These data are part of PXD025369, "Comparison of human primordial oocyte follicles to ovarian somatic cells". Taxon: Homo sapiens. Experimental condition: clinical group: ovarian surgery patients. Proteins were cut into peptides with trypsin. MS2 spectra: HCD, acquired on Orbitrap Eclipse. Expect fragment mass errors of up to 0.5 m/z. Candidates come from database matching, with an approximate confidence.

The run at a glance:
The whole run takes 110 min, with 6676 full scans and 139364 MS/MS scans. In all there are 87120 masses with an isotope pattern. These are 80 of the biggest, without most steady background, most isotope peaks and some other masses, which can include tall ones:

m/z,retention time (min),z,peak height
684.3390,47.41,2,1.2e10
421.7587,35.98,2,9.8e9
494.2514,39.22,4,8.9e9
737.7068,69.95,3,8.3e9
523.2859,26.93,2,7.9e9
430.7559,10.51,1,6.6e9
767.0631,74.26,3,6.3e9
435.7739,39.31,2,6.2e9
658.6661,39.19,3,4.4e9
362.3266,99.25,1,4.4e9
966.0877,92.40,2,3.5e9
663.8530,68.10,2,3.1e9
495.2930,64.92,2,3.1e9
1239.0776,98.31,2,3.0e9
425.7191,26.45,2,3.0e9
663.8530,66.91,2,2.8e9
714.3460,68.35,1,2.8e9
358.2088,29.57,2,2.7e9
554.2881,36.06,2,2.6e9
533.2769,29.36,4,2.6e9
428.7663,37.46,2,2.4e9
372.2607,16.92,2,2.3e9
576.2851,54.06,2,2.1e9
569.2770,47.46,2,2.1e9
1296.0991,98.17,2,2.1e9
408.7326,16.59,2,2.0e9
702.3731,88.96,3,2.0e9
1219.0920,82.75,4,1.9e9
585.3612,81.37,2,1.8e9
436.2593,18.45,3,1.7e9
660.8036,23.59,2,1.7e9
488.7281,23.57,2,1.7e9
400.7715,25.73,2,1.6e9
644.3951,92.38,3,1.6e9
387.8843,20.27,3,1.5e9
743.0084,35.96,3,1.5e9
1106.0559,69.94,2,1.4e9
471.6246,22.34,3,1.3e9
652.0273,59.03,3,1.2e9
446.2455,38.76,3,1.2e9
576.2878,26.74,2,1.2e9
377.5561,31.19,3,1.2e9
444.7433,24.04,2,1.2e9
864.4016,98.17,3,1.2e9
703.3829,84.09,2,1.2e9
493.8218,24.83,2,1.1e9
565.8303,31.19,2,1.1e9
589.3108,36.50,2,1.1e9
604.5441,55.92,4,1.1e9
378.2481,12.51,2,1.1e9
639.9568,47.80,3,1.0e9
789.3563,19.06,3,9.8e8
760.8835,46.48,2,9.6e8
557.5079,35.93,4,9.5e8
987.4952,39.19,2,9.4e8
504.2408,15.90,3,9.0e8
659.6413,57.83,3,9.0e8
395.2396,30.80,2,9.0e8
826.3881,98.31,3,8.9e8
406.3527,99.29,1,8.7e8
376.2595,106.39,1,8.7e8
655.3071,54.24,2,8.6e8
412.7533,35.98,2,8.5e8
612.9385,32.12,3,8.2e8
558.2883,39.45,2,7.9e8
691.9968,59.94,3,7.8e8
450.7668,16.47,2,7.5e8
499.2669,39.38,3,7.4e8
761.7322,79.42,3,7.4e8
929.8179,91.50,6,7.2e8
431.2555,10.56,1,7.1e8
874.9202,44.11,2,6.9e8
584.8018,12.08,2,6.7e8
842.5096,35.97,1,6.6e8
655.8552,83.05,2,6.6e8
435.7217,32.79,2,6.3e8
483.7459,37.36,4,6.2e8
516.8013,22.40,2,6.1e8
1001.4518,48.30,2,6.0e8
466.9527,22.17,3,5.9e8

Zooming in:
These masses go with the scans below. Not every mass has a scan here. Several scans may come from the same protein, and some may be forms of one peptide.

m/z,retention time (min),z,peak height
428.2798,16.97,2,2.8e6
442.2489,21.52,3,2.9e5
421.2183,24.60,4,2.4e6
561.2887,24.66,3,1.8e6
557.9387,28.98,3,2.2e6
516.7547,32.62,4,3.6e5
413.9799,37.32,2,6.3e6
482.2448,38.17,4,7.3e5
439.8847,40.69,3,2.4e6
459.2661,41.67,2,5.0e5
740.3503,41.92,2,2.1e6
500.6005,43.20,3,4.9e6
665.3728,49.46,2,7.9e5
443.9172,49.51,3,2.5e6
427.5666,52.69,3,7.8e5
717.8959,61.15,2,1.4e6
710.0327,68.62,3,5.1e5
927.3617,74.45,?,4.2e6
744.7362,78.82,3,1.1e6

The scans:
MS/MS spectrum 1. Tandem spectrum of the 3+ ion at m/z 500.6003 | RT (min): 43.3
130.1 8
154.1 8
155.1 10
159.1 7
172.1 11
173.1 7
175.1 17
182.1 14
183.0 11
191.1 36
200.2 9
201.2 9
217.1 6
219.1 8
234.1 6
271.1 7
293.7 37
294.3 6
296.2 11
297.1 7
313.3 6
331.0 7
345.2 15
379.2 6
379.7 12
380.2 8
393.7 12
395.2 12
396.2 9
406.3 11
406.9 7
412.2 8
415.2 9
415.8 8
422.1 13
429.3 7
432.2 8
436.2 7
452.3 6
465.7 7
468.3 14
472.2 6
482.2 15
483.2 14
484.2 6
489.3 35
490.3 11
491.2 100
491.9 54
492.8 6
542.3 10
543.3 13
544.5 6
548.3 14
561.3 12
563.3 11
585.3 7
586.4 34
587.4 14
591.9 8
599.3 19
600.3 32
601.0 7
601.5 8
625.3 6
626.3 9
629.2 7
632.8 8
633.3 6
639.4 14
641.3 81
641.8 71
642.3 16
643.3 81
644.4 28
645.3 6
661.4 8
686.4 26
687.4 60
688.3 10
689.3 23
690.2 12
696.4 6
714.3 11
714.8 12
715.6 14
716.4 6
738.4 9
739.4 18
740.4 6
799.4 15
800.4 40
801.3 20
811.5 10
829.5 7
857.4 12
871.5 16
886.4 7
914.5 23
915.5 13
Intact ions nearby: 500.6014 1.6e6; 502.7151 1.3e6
Interpretation: AFWRQPAGPGSGIR
Estimated probability: 99%
Source protein: Inactive C-alpha-formylglycine-generating enzyme 2 (SUMF2, Q8NBJ7)
Annotated peaks:
mz,ion
159.1,imm(W)
175.1,y1
191.1,a2
219.1,b2
271.1,y2-NH3
293.7,y6 2+
345.2,y3
393.7,b6 2+
406.3,y9 2+
415.2,y4-NH3
429.3,b7 2+
432.2,y4
472.2,y5-NH3
489.3,y5
490.3,y5 13C
543.3,b4-H2O
548.3,y11 2+
561.3,b4
586.4,y6
587.4,y6 13C
625.3,y7-H2O
626.3,y7-NH3
641.3,y12 2+
643.3,y7
644.4,y7 13C
661.4,a5
689.3,b5
690.2,b5 13C
696.4,y8-H2O
714.3,y8
714.8,y13 2+
811.5,y9
857.4,b7
914.5,b8
915.5,b8 13C

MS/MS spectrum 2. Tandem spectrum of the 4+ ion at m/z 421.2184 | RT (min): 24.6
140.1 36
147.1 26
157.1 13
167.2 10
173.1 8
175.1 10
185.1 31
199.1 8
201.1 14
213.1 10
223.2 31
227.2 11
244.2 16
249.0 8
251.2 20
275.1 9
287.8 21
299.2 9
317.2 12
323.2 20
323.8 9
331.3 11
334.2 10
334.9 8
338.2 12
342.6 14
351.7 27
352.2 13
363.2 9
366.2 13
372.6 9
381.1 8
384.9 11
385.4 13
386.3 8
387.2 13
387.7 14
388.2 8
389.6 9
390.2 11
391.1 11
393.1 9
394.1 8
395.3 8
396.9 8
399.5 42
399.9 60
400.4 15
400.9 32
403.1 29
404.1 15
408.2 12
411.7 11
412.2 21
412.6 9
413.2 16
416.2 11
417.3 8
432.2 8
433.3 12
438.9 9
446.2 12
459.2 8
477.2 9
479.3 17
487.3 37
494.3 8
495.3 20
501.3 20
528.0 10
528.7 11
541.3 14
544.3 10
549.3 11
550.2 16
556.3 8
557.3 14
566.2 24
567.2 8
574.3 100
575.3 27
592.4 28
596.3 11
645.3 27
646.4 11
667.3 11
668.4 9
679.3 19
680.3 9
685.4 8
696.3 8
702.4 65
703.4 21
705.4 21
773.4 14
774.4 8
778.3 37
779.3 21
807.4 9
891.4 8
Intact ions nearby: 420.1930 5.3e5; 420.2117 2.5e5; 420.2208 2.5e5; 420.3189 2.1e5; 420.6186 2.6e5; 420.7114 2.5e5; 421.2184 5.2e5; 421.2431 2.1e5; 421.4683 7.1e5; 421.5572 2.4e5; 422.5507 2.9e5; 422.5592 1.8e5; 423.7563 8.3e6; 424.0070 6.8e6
Interpretation: ETAEHLDLAGASSRPK
Estimated probability: 99%
Source protein: Liprin-beta-1 (PPFIBP1, Q86W92)
Annotated peaks:
mz,ion
147.1,y1
213.1,b2-H2O
227.2,y2-NH3
244.2,y2
487.3,y4
501.3,y10 2+
550.2,b5-H2O
556.3,y5-H2O
574.3,y5
575.3,y5 13C
645.3,y6
646.4,y6 13C
702.4,y7
703.4,y7 13C
773.4,y8
774.4,y8 13C
778.3,b7-H2O
779.3,b7-H2O 13C

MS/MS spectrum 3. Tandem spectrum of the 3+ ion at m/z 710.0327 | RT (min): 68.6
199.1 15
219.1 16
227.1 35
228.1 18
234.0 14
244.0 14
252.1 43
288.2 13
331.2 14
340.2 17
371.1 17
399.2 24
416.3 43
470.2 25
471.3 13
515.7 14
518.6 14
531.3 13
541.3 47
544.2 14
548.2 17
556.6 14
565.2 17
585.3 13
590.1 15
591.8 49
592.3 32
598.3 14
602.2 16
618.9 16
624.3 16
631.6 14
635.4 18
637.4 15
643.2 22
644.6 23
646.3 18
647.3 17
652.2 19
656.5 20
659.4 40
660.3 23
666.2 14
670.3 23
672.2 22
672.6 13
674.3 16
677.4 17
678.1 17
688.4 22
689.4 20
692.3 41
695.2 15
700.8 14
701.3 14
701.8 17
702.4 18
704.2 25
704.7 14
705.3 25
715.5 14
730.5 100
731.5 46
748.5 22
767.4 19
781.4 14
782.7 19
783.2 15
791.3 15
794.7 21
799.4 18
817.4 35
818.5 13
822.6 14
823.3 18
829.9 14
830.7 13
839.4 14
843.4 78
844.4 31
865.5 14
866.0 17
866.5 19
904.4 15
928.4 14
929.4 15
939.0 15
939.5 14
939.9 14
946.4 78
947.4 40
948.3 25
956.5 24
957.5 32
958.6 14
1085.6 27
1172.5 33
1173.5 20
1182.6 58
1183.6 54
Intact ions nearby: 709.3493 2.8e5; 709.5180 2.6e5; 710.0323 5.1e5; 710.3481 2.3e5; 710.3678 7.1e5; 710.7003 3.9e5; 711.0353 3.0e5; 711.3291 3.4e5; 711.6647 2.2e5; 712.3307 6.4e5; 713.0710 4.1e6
Interpretation: GGHFAAFEEPELLAQDIRK
Estimated probability: 99%
Source protein: Epoxide hydrolase 1 (EPHX1, P07099)
Annotated peaks:
mz,ion
252.1,b3
399.2,b4
416.3,y3
470.2,b5
531.3,y4
541.3,b6
591.8,y10 2+
643.2,b12 2+
656.5,y11 2+
659.4,y5
660.3,y5 13C
670.3,b7-H2O
688.4,b7
730.5,y6
731.5,y6 13C
799.4,b8-H2O or b15 2+
817.4,b8
818.5,b8 13C
829.9,y14 2+
843.4,y7
844.4,y7 13C
865.5,y15 2+
928.4,b9-H2O
939.0,y16 2+
946.4,b9
947.4,b9 13C
956.5,y8
1085.6,y9
1172.5,b11
1173.5,b11 13C
1182.6,y10
1183.6,y10 13C

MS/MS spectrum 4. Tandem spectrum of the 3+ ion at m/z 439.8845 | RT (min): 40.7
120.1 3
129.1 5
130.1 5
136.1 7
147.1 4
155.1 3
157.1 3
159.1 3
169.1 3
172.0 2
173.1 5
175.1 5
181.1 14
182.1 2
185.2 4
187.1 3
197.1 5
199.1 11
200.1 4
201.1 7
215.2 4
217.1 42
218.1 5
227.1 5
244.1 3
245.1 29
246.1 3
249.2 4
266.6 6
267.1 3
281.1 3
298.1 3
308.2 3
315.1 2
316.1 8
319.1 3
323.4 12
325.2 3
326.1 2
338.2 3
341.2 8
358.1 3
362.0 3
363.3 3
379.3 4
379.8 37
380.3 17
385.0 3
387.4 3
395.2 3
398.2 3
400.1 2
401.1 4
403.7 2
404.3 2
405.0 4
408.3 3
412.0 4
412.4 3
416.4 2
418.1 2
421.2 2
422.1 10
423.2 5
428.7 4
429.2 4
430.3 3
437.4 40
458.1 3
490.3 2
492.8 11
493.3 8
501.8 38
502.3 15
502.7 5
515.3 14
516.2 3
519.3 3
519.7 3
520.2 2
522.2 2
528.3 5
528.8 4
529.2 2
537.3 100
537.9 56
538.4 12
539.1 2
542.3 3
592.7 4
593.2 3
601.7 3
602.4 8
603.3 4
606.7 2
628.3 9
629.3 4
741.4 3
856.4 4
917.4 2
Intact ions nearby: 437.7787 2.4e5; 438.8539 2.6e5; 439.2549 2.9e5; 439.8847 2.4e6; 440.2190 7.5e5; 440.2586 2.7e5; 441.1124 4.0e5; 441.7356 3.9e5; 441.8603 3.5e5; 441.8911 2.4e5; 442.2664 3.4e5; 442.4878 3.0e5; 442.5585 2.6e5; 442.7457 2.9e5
Interpretation: DEAEDLLGRGSR
Estimated probability: 99%
Source protein: FACT complex subunit SPT16 (SUPT16H, Q9Y5B9)
Annotated peaks:
mz,ion
175.1,y1
217.1,a2
245.1,b2
316.1,b3
319.1,y3
323.4,y6 2+
379.8,y7 2+
422.1,b8 2+
437.4,y8 2+
492.8,y9-H2O 2+
501.8,y9 2+
515.3,y5-NH3
516.2,y5-NH3 13C
537.3,y10 2+
628.3,y6-NH3
629.3,y6-NH3 13C

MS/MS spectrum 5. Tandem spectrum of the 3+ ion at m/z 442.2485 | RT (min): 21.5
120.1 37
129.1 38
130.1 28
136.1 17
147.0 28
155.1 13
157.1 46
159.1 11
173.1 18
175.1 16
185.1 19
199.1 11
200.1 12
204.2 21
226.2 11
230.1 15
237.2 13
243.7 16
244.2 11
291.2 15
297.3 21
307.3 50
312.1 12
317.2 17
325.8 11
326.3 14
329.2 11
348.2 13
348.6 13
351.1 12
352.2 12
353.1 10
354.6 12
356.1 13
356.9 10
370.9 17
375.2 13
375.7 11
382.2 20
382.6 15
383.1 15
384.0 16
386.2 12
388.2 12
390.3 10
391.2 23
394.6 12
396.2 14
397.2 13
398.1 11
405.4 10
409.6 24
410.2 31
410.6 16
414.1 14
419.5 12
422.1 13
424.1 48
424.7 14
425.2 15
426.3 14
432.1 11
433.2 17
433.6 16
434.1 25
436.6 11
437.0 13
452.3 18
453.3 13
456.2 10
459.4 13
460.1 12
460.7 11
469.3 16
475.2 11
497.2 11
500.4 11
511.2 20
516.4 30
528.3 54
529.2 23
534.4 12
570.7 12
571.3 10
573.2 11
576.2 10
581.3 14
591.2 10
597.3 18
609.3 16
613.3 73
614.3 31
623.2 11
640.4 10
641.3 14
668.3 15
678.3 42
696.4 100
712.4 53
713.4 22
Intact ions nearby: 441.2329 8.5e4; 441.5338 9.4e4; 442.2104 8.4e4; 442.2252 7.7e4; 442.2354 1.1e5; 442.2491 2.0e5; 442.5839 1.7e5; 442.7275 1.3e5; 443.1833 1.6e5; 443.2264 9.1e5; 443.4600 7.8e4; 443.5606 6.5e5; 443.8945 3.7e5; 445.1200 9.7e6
Interpretation: AIRQQDPGAALGK
Estimated probability: 99%
Source protein: Acyl-CoA synthetase short-chain family member 3, mitochondrial (ACSS3, Q9H6R3)
Annotated peaks:
mz,ion
129.1,y1-H2O
147.0,y1
157.1,a2
185.1,b2
204.2,y2
307.3,y7 2+
317.2,y3
388.2,y4
405.4,b7 2+
459.4,y5
469.3,b4 or b9 2+
516.4,y6
597.3,b5
613.3,y7
614.3,y7 13C
712.4,b6
713.4,b6 13C

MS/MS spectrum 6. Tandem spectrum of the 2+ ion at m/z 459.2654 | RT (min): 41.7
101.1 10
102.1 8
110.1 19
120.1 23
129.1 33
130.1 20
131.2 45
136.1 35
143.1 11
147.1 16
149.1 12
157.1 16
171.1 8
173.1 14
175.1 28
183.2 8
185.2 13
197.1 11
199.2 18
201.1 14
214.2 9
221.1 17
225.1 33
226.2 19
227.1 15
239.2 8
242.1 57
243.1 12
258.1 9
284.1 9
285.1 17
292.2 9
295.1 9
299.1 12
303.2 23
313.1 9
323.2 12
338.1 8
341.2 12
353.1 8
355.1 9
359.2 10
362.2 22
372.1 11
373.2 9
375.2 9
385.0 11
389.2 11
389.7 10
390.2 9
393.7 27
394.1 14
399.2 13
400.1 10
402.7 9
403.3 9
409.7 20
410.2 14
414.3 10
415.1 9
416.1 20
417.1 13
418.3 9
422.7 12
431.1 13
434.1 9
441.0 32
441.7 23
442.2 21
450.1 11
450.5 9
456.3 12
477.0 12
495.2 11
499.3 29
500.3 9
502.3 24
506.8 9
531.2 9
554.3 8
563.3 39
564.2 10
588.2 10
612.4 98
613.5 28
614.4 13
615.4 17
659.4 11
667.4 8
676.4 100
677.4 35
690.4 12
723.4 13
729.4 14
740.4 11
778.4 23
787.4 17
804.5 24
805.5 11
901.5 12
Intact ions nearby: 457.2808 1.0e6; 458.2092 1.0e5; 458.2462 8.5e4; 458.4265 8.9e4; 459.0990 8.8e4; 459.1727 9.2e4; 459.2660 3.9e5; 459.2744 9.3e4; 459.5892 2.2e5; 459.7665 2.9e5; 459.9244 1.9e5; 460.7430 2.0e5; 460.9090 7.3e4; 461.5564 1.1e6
Interpretation: LQIM(+15.99)LQR
Estimated probability: 99%
Source protein: Phosphofurin acidic cluster sorting protein 1 (PACS1, Q6VY07) (or a close relative)
Annotated peaks:
mz,ion
157.1,y1-H2O
175.1,y1
214.2,a2
225.1,b2-NH3
242.1,b2
303.2,y2
338.1,b3-NH3
355.1,b3
399.2,y3-NH3
450.5,p-H2O 2+
502.3,b4
563.3,y4
564.2,y4 13C
615.4,b5
659.4,y5-NH3
676.4,y5
677.4,y5 13C
787.4,y6-NH3
804.5,y6
805.5,y6 13C

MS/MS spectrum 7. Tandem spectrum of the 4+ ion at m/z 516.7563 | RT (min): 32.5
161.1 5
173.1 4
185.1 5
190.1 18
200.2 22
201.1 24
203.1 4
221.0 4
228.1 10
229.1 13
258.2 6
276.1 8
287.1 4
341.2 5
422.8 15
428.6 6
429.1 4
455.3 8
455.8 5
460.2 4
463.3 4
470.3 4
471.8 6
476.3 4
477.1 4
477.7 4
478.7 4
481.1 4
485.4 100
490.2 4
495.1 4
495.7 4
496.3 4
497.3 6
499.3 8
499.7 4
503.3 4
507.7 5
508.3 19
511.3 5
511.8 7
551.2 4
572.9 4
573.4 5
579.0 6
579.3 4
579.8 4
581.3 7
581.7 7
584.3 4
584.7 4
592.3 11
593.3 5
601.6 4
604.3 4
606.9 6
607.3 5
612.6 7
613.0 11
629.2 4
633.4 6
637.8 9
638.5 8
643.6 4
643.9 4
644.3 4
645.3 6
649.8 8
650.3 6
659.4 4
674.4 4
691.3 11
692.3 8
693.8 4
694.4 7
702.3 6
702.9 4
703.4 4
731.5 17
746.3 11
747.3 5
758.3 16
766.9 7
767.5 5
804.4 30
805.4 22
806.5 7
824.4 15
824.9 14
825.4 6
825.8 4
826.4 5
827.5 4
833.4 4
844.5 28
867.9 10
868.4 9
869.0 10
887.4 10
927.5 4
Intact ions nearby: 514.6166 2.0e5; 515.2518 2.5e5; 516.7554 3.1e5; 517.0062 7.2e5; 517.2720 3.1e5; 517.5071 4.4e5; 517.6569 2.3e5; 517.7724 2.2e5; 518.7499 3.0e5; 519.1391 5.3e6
Interpretation: VETSDEEIHDLHQRIDK
Estimated probability: 99%
Source protein: Epoxide hydrolase 1 (EPHX1, P07099)
Annotated peaks:
mz,ion
201.1,a2
229.1,b2
613.0,y15 3+
637.8,y10 2+
659.4,y5
824.4,y13 2+
867.9,y14 2+

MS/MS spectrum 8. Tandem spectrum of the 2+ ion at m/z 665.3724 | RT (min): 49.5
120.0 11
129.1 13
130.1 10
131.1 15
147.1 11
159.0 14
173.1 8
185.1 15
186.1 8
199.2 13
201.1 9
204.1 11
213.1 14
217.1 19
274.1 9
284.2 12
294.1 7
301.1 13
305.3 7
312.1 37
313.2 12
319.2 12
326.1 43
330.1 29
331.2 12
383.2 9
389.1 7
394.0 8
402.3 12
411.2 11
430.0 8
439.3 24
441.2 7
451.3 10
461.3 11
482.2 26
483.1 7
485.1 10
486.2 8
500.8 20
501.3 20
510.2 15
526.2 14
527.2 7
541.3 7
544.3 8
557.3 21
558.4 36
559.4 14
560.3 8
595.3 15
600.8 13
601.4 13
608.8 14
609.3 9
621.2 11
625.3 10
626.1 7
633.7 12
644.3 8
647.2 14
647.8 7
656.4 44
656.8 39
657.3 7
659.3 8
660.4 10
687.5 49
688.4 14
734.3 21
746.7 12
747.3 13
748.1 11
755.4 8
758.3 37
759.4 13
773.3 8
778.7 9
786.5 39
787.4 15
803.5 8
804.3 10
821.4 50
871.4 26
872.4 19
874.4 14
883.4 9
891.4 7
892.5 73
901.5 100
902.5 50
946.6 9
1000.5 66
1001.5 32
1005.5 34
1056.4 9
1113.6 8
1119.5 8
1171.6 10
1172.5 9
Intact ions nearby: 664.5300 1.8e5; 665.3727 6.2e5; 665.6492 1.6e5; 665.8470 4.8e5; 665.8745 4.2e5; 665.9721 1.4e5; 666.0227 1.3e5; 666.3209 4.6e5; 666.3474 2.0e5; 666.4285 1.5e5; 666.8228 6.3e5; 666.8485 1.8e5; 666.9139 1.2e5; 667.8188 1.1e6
Interpretation: ESIVDVEGVVRK
Estimated probability: 99%
Source protein: Aspartate--tRNA ligase, cytoplasmic (DARS1, P14868)
Annotated peaks:
mz,ion
129.1,y1-H2O
147.1,y1
217.1,b2
312.1,b3-H2O
330.1,b3
394.0,y7 2+
402.3,y3
411.2,b4-H2O
451.3,y8 2+
500.8,y9 2+
501.3,y4
526.2,b5-H2O
541.3,y5-NH3
544.3,b5
558.4,y5
559.4,y5 13C
600.8,y11 2+
625.3,b6-H2O
656.4,p-H2O 2+
687.5,y6
688.4,y6 13C
755.4,b7-NH3
786.5,y7
787.4,y7 13C
901.5,y8
902.5,y8 13C
1000.5,y9
1001.5,y9 13C
1113.6,y10

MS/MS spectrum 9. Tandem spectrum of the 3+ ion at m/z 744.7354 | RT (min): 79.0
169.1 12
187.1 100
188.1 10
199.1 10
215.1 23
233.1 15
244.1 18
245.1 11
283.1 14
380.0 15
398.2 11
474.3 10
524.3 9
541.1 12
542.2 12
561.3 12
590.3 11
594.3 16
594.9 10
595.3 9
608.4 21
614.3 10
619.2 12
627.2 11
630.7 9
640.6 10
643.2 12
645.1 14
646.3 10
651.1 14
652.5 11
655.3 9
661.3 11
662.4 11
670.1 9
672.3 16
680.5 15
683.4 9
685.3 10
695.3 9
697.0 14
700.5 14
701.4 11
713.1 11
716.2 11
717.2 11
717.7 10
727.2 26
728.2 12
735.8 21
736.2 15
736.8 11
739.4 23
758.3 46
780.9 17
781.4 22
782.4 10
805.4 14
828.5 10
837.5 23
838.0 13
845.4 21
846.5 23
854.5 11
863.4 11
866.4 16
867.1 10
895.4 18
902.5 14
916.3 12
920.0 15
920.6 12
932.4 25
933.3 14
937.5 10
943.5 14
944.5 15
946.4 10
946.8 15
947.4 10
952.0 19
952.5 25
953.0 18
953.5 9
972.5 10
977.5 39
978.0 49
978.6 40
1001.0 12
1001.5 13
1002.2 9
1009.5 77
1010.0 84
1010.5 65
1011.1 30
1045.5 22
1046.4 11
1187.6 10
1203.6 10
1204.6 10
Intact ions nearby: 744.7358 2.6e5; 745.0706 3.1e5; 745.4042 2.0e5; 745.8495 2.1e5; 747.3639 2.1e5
Interpretation: SVGMIAGGTGITPMLQVIRAIM(+15.99)
Estimated probability: 70%
Alternatives: SVGMIAGGTGITPM(+15.99)LQVIRAIM, 10%
Source protein: NADH-cytochrome b5 reductase 3 (CYB5R3, P00387)
Annotated peaks (first sequence):
mz,ion
169.1,b2-H2O
187.1,b2
244.1,b3
619.2,y5
645.1,y11 2+
655.3,b8-H2O
758.3,b16 2+
828.5,y7-H2O or y16-H2O 2+
837.5,y16 2+
846.5,y7
944.5,b11
978.0,b20 2+
1045.5,b12
1046.4,b12 13C
1187.6,y10

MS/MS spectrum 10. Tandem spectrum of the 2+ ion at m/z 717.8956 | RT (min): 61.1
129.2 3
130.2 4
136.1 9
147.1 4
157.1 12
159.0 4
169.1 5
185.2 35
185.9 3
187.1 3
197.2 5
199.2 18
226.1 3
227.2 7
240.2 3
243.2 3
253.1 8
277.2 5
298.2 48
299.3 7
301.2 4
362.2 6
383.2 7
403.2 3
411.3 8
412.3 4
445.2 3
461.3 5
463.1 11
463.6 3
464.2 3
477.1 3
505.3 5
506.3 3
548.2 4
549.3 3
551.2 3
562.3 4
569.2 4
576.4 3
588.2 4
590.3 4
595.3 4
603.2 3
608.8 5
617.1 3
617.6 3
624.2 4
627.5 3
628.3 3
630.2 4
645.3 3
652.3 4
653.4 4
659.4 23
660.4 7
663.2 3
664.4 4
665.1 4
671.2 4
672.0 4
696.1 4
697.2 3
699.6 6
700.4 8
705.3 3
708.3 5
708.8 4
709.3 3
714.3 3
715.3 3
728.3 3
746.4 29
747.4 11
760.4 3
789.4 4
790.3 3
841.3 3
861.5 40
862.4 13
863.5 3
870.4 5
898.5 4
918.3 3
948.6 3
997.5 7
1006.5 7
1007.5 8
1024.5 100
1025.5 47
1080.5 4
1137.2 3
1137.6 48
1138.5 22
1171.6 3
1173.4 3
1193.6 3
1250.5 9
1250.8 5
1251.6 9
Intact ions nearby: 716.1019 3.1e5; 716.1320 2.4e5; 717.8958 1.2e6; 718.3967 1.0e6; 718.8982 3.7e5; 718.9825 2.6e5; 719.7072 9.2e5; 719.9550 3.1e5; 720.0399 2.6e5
Interpretation: IAIIYDSPVTNTK
Estimated probability: 99%
Source protein: Acyl-CoA synthetase short-chain family member 3, mitochondrial (ACSS3, Q9H6R3)
Annotated peaks:
mz,ion
136.1,imm(Y)
147.1,y1
157.1,a2
185.2,b2
298.2,b3
362.2,y3
383.2,a4
411.3,b4
463.1,y4
562.3,y5
659.4,y6
660.4,y6 13C
746.4,y7
747.4,y7 13C
861.5,y8
862.4,y8 13C
1006.5,y9-H2O
1007.5,y9-NH3
1024.5,y9
1025.5,y9 13C
1137.6,y10
1138.5,y10 13C
1250.5,y11

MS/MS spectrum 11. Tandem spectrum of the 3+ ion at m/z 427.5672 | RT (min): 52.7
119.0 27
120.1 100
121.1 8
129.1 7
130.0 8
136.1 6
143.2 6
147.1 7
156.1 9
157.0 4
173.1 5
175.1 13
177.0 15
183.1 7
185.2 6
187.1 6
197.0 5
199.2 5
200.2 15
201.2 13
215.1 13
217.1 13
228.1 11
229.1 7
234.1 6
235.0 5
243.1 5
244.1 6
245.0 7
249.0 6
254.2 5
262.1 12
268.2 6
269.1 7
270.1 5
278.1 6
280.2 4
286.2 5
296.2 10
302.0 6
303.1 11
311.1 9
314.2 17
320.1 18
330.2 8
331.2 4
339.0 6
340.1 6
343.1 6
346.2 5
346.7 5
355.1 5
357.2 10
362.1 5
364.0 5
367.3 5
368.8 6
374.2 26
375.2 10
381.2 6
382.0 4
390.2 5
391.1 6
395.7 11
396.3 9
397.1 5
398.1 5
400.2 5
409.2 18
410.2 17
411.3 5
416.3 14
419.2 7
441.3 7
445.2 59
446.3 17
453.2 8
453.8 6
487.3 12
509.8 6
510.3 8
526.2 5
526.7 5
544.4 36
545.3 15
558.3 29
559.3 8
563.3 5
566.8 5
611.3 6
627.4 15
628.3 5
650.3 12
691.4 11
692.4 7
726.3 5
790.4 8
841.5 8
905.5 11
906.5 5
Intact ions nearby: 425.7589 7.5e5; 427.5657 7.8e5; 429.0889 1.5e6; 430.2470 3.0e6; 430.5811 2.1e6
Interpretation: QM(+15.99)VKFAANINK at M+1
Estimated probability: 95%
Source protein: Aspartate--tRNA ligase, cytoplasmic (DARS1, P14868)
Annotated peaks:
mz,ion
120.1,imm(F)
147.1,y1
357.2,b3-H2O or y3-NH3
374.2,y3
558.3,b10-H2O 2+
650.3,b5
905.5,y8

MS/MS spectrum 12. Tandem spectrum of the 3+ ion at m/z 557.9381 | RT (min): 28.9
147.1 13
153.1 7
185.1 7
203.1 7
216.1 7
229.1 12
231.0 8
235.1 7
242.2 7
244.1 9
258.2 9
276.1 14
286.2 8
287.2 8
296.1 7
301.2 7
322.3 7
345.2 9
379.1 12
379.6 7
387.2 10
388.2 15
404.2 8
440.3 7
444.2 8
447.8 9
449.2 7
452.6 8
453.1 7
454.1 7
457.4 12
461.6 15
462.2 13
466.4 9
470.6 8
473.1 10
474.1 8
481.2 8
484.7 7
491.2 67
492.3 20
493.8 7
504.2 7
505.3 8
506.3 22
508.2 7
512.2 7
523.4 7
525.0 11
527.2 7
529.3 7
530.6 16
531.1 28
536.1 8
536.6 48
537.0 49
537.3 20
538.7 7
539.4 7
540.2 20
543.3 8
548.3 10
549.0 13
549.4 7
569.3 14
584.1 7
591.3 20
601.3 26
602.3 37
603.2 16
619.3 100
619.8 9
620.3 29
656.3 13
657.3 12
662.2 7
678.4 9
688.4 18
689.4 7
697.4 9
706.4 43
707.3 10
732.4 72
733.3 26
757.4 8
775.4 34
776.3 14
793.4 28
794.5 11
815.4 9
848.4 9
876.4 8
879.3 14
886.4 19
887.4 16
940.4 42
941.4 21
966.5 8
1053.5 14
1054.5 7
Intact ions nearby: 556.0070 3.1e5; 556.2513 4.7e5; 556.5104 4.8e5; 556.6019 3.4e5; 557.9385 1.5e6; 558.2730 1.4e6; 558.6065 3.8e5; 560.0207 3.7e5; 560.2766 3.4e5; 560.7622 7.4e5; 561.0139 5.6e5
Interpretation: ERYGISSM(+15.99)IQSQEK
Estimated probability: 99%
Source protein: Aspartate--tRNA ligase, cytoplasmic (DARS1, P14868)
Annotated peaks:
mz,ion
147.1,y1
258.2,a2 or y2-H2O
276.1,y2
286.2,b2
387.2,y3-NH3
388.2,b7-H2O 2+
404.2,y3
440.3,y7 2+
449.2,b3
470.6,b8 2+
491.2,y4
492.3,y4 13C
506.3,b4
591.3,b10 2+ or a5
601.3,b5-H2O or y5-H2O
602.3,b5-NH3 or y5-NH3
619.3,y5 or b5
678.4,a6
688.4,b6-H2O
706.4,b6
707.3,b6 13C
732.4,y6
733.3,y6 13C
775.4,b7-H2O
776.3,b7-H2O 13C
793.4,b7
794.5,b7 13C
940.4,b8
941.4,b8 13C
966.5,y8
1053.5,y9 or b9

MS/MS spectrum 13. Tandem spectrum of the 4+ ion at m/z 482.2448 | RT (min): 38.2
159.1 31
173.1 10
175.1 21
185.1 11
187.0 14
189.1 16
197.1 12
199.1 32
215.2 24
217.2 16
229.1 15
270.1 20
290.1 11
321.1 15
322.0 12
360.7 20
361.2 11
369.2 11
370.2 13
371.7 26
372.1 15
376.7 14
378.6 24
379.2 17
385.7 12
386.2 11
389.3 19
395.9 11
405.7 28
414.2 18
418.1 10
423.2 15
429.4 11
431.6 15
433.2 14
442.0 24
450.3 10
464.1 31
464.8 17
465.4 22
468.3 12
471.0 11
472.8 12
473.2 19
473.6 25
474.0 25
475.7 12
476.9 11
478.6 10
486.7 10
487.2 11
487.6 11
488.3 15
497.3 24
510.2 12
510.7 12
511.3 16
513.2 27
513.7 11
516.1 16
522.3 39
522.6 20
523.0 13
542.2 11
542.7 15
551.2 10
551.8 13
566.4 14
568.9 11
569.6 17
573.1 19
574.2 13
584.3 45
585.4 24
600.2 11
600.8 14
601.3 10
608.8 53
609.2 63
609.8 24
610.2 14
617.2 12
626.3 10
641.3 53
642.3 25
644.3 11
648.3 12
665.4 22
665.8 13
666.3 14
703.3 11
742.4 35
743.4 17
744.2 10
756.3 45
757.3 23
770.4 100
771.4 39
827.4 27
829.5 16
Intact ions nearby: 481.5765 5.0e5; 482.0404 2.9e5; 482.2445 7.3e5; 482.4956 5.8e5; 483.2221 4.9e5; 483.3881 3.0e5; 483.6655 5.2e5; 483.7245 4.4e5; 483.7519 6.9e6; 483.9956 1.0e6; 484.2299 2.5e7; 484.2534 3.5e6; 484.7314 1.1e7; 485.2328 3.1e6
Interpretation: VLRGASWIDTADGSANHR
Estimated probability: 99%
Source protein: Inactive C-alpha-formylglycine-generating enzyme 2 (SUMF2, Q8NBJ7)
Annotated peaks:
mz,ion
159.1,imm(W)
175.1,y1
369.2,b3
464.8,y9 2+
497.3,y4 or b5
522.3,y10 2+
584.3,y5
641.3,y6
642.3,y6 13C
756.3,y7
757.3,y7 13C
770.4,b7
771.4,b7 13C
827.4,y8

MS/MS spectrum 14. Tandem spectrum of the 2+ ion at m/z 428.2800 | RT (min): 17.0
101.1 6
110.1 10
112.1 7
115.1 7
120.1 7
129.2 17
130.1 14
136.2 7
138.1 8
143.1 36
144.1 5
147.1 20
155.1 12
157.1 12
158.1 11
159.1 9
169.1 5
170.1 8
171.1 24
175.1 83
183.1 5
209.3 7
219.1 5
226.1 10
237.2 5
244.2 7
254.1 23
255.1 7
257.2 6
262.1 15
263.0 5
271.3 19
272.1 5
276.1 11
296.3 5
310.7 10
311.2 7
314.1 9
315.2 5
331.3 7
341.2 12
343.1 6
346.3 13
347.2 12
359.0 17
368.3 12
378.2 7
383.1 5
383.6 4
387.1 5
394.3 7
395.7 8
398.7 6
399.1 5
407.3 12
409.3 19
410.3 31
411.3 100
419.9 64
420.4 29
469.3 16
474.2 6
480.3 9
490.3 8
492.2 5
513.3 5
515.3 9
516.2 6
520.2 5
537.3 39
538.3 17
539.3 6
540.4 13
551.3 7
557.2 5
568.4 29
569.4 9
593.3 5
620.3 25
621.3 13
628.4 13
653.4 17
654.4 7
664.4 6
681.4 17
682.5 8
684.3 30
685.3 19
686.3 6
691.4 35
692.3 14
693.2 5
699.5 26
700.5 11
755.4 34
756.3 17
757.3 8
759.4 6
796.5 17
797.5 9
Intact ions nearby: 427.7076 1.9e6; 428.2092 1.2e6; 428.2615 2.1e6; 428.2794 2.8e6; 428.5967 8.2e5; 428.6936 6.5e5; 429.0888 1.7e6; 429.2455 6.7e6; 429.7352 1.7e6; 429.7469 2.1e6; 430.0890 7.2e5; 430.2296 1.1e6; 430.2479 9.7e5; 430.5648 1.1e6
Interpretation: RAIQVLR
Estimated probability: 99%
Source protein: Liprin-beta-1 (PPFIBP1, Q86W92)
Annotated peaks:
mz,ion
129.2,a1
157.1,y1-H2O
175.1,y1
341.2,b3
469.3,b4
515.3,y4
551.3,b5-NH3
568.4,b5
569.4,b5 13C
628.4,y5
664.4,b6-NH3
681.4,b6
682.5,b6 13C
699.5,y6
700.5,y6 13C

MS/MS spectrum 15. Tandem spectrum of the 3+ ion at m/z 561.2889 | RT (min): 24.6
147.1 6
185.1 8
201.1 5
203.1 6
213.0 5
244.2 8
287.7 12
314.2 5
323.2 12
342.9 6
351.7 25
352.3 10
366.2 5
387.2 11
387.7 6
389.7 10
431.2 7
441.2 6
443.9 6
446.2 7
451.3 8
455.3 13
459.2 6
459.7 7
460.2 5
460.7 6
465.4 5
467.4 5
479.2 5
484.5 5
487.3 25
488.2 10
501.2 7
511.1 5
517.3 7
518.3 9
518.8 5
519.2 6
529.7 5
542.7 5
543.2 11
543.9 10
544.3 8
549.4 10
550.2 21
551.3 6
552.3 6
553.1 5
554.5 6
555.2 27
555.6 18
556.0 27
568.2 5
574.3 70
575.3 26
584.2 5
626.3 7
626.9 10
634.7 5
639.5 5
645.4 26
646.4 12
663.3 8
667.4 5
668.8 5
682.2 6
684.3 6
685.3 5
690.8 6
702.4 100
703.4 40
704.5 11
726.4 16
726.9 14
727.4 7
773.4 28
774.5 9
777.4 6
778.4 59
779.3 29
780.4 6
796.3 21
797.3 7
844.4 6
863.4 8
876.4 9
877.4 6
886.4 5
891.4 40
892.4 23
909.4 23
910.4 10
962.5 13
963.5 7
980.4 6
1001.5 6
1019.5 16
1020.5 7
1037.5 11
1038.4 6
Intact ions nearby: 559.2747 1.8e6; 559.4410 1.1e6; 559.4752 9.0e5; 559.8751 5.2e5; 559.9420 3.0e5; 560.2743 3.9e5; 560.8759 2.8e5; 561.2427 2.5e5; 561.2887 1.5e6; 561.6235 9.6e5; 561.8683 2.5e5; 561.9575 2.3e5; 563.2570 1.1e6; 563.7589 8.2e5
The same neutral mass as scan 2, in a different charge state and at about the same time. Shared peaks include scan 2's y1, y2, y4, y5, y6, y7 and y8.
Interpretation: ETAEHLDLAGASSRPK
Estimated probability: 99%
Source protein: Liprin-beta-1 (PPFIBP1, Q86W92)
Annotated peaks:
mz,ion
147.1,y1
203.1,a2
244.2,y2
287.7,y5 2+
323.2,y6 2+
351.7,y7 2+
387.2,y8 2+
431.2,b4
443.9,y9 2+
455.3,b8 2+
487.3,y4
488.2,y4 13C
518.3,y15 3+
550.2,b5-H2O
551.3,b5-H2O 13C
555.6,p-H2O 3+
568.2,b5
574.3,y5
575.3,y5 13C
626.3,y12 2+
645.4,y6
646.4,y6 13C
663.3,b6-H2O
684.3,y7-H2O
690.8,y13 2+
702.4,y7
703.4,y7 13C
726.4,y14 2+
773.4,y8
774.5,y8 13C
778.4,b7-H2O
779.3,b7-H2O 13C
796.3,b7
797.3,b7 13C
886.4,y9
891.4,b8-H2O
892.4,b8-H2O 13C
909.4,b8
910.4,b8 13C
962.5,b9-H2O
963.5,b9-H2O 13C
980.4,b9
1001.5,y10
1019.5,b10-H2O
1020.5,b10-H2O 13C
1037.5,b10
1038.4,b10 13C

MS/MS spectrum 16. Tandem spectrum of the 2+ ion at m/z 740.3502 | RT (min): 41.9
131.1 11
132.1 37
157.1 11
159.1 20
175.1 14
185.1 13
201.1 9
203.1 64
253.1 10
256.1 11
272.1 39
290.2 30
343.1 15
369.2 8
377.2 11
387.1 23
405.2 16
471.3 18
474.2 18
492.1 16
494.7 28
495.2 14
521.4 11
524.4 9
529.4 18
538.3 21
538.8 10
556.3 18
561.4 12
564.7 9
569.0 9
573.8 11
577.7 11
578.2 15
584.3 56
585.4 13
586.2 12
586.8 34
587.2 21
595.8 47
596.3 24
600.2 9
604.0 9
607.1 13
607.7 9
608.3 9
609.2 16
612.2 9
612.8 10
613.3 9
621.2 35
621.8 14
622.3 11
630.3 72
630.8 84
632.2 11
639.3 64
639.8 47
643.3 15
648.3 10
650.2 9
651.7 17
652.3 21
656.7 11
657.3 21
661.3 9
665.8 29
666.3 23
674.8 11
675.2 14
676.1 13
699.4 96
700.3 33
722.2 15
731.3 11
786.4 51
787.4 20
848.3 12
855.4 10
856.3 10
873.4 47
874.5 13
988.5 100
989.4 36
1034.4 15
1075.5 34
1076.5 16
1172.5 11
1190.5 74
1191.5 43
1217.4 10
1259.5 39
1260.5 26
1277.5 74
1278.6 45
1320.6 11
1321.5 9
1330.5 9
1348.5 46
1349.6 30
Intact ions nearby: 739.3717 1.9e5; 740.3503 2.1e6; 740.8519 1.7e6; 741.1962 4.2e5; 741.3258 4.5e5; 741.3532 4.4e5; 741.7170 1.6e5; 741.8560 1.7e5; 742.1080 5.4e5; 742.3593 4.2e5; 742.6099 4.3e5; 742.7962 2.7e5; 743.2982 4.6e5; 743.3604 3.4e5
Interpretation: LRNSLDSSDSDSAL
Estimated probability: 99%
Source protein: Uncharacterized protein C11orf96 (C11orf96, Q7Z7L8)
Annotated peaks:
mz,ion
132.1,y1
185.1,y2-H2O
203.1,y2
253.1,b2-NH3
290.2,y3
387.1,y4-H2O
405.2,y4
471.3,b4
474.2,y5-H2O
492.1,y5
556.3,a5
584.3,b5
585.4,b5 13C
595.8,b11 2+
639.3,b12 2+
699.4,b6
700.3,b6 13C
731.3,p-H2O 2+
786.4,b7
787.4,b7 13C
855.4,b8-H2O
873.4,b8
874.5,b8 13C
988.5,b9
989.4,b9 13C
1075.5,b10
1076.5,b10 13C
1172.5,b11-H2O
1190.5,b11
1191.5,b11 13C
1259.5,b12-H2O
1277.5,b12
1278.6,b12 13C
1330.5,b13-H2O
1348.5,b13
1349.6,b13 13C

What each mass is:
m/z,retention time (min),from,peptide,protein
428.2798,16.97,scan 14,RAIQVLR,PPFIBP1
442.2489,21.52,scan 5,AIRQQDPGAALGK,ACSS3
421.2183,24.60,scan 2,ETAEHLDLAGASSRPK,PPFIBP1
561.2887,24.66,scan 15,ETAEHLDLAGASSRPK,PPFIBP1
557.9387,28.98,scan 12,ERYGISSM(+15.99)IQSQEK,DARS1
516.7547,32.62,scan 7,VETSDEEIHDLHQRIDK,EPHX1
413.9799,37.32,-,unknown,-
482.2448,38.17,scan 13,VLRGASWIDTADGSANHR,SUMF2
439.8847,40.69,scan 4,DEAEDLLGRGSR,SUPT16H
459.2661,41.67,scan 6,LQIM(+15.99)LQR,PACS1 (or a close relative)
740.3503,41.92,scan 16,LRNSLDSSDSDSAL,C11orf96
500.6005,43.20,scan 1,AFWRQPAGPGSGIR,SUMF2
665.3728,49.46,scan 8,ESIVDVEGVVRK,DARS1
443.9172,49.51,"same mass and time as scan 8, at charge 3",ESIVDVEGVVRK,DARS1
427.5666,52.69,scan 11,QM(+15.99)VKFAANINK at M+1,DARS1
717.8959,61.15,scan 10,IAIIYDSPVTNTK,ACSS3
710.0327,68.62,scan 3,GGHFAAFEEPELLAQDIRK,EPHX1
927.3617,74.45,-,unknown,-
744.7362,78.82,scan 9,SVGMIAGGTGITPMLQVIRAIM(+15.99) (site uncertain),CYB5R3

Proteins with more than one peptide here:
- Scans 1 and 13: 2 peptides of Inactive C-alpha-formylglycine-generating enzyme 2 (SUMF2, Q8NBJ7). These scans cover residues 124-137 and 251-268 of its 301 residues.
- Scans 2, 14 and 15: 2 peptides of Liprin-beta-1 (PPFIBP1, Q86W92). These scans cover residues 550-565 and 774-780 of its 1011 residues.
- Scans 3 and 7: 2 peptides of Epoxide hydrolase 1 (EPHX1, P07099). These scans cover residues 53-69 and 429-447 of its 455 residues.
- Scans 5 and 10: 2 peptides of Acyl-CoA synthetase short-chain family member 3, mitochondrial (ACSS3, Q9H6R3). These scans cover residues 129-141 and 399-411 of its 686 residues.
- Scans 8, 11 and 12: 3 peptides of Aspartate--tRNA ligase, cytoplasmic (DARS1, P14868). These scans cover residues 27-40 and 100-122 of its 501 residues.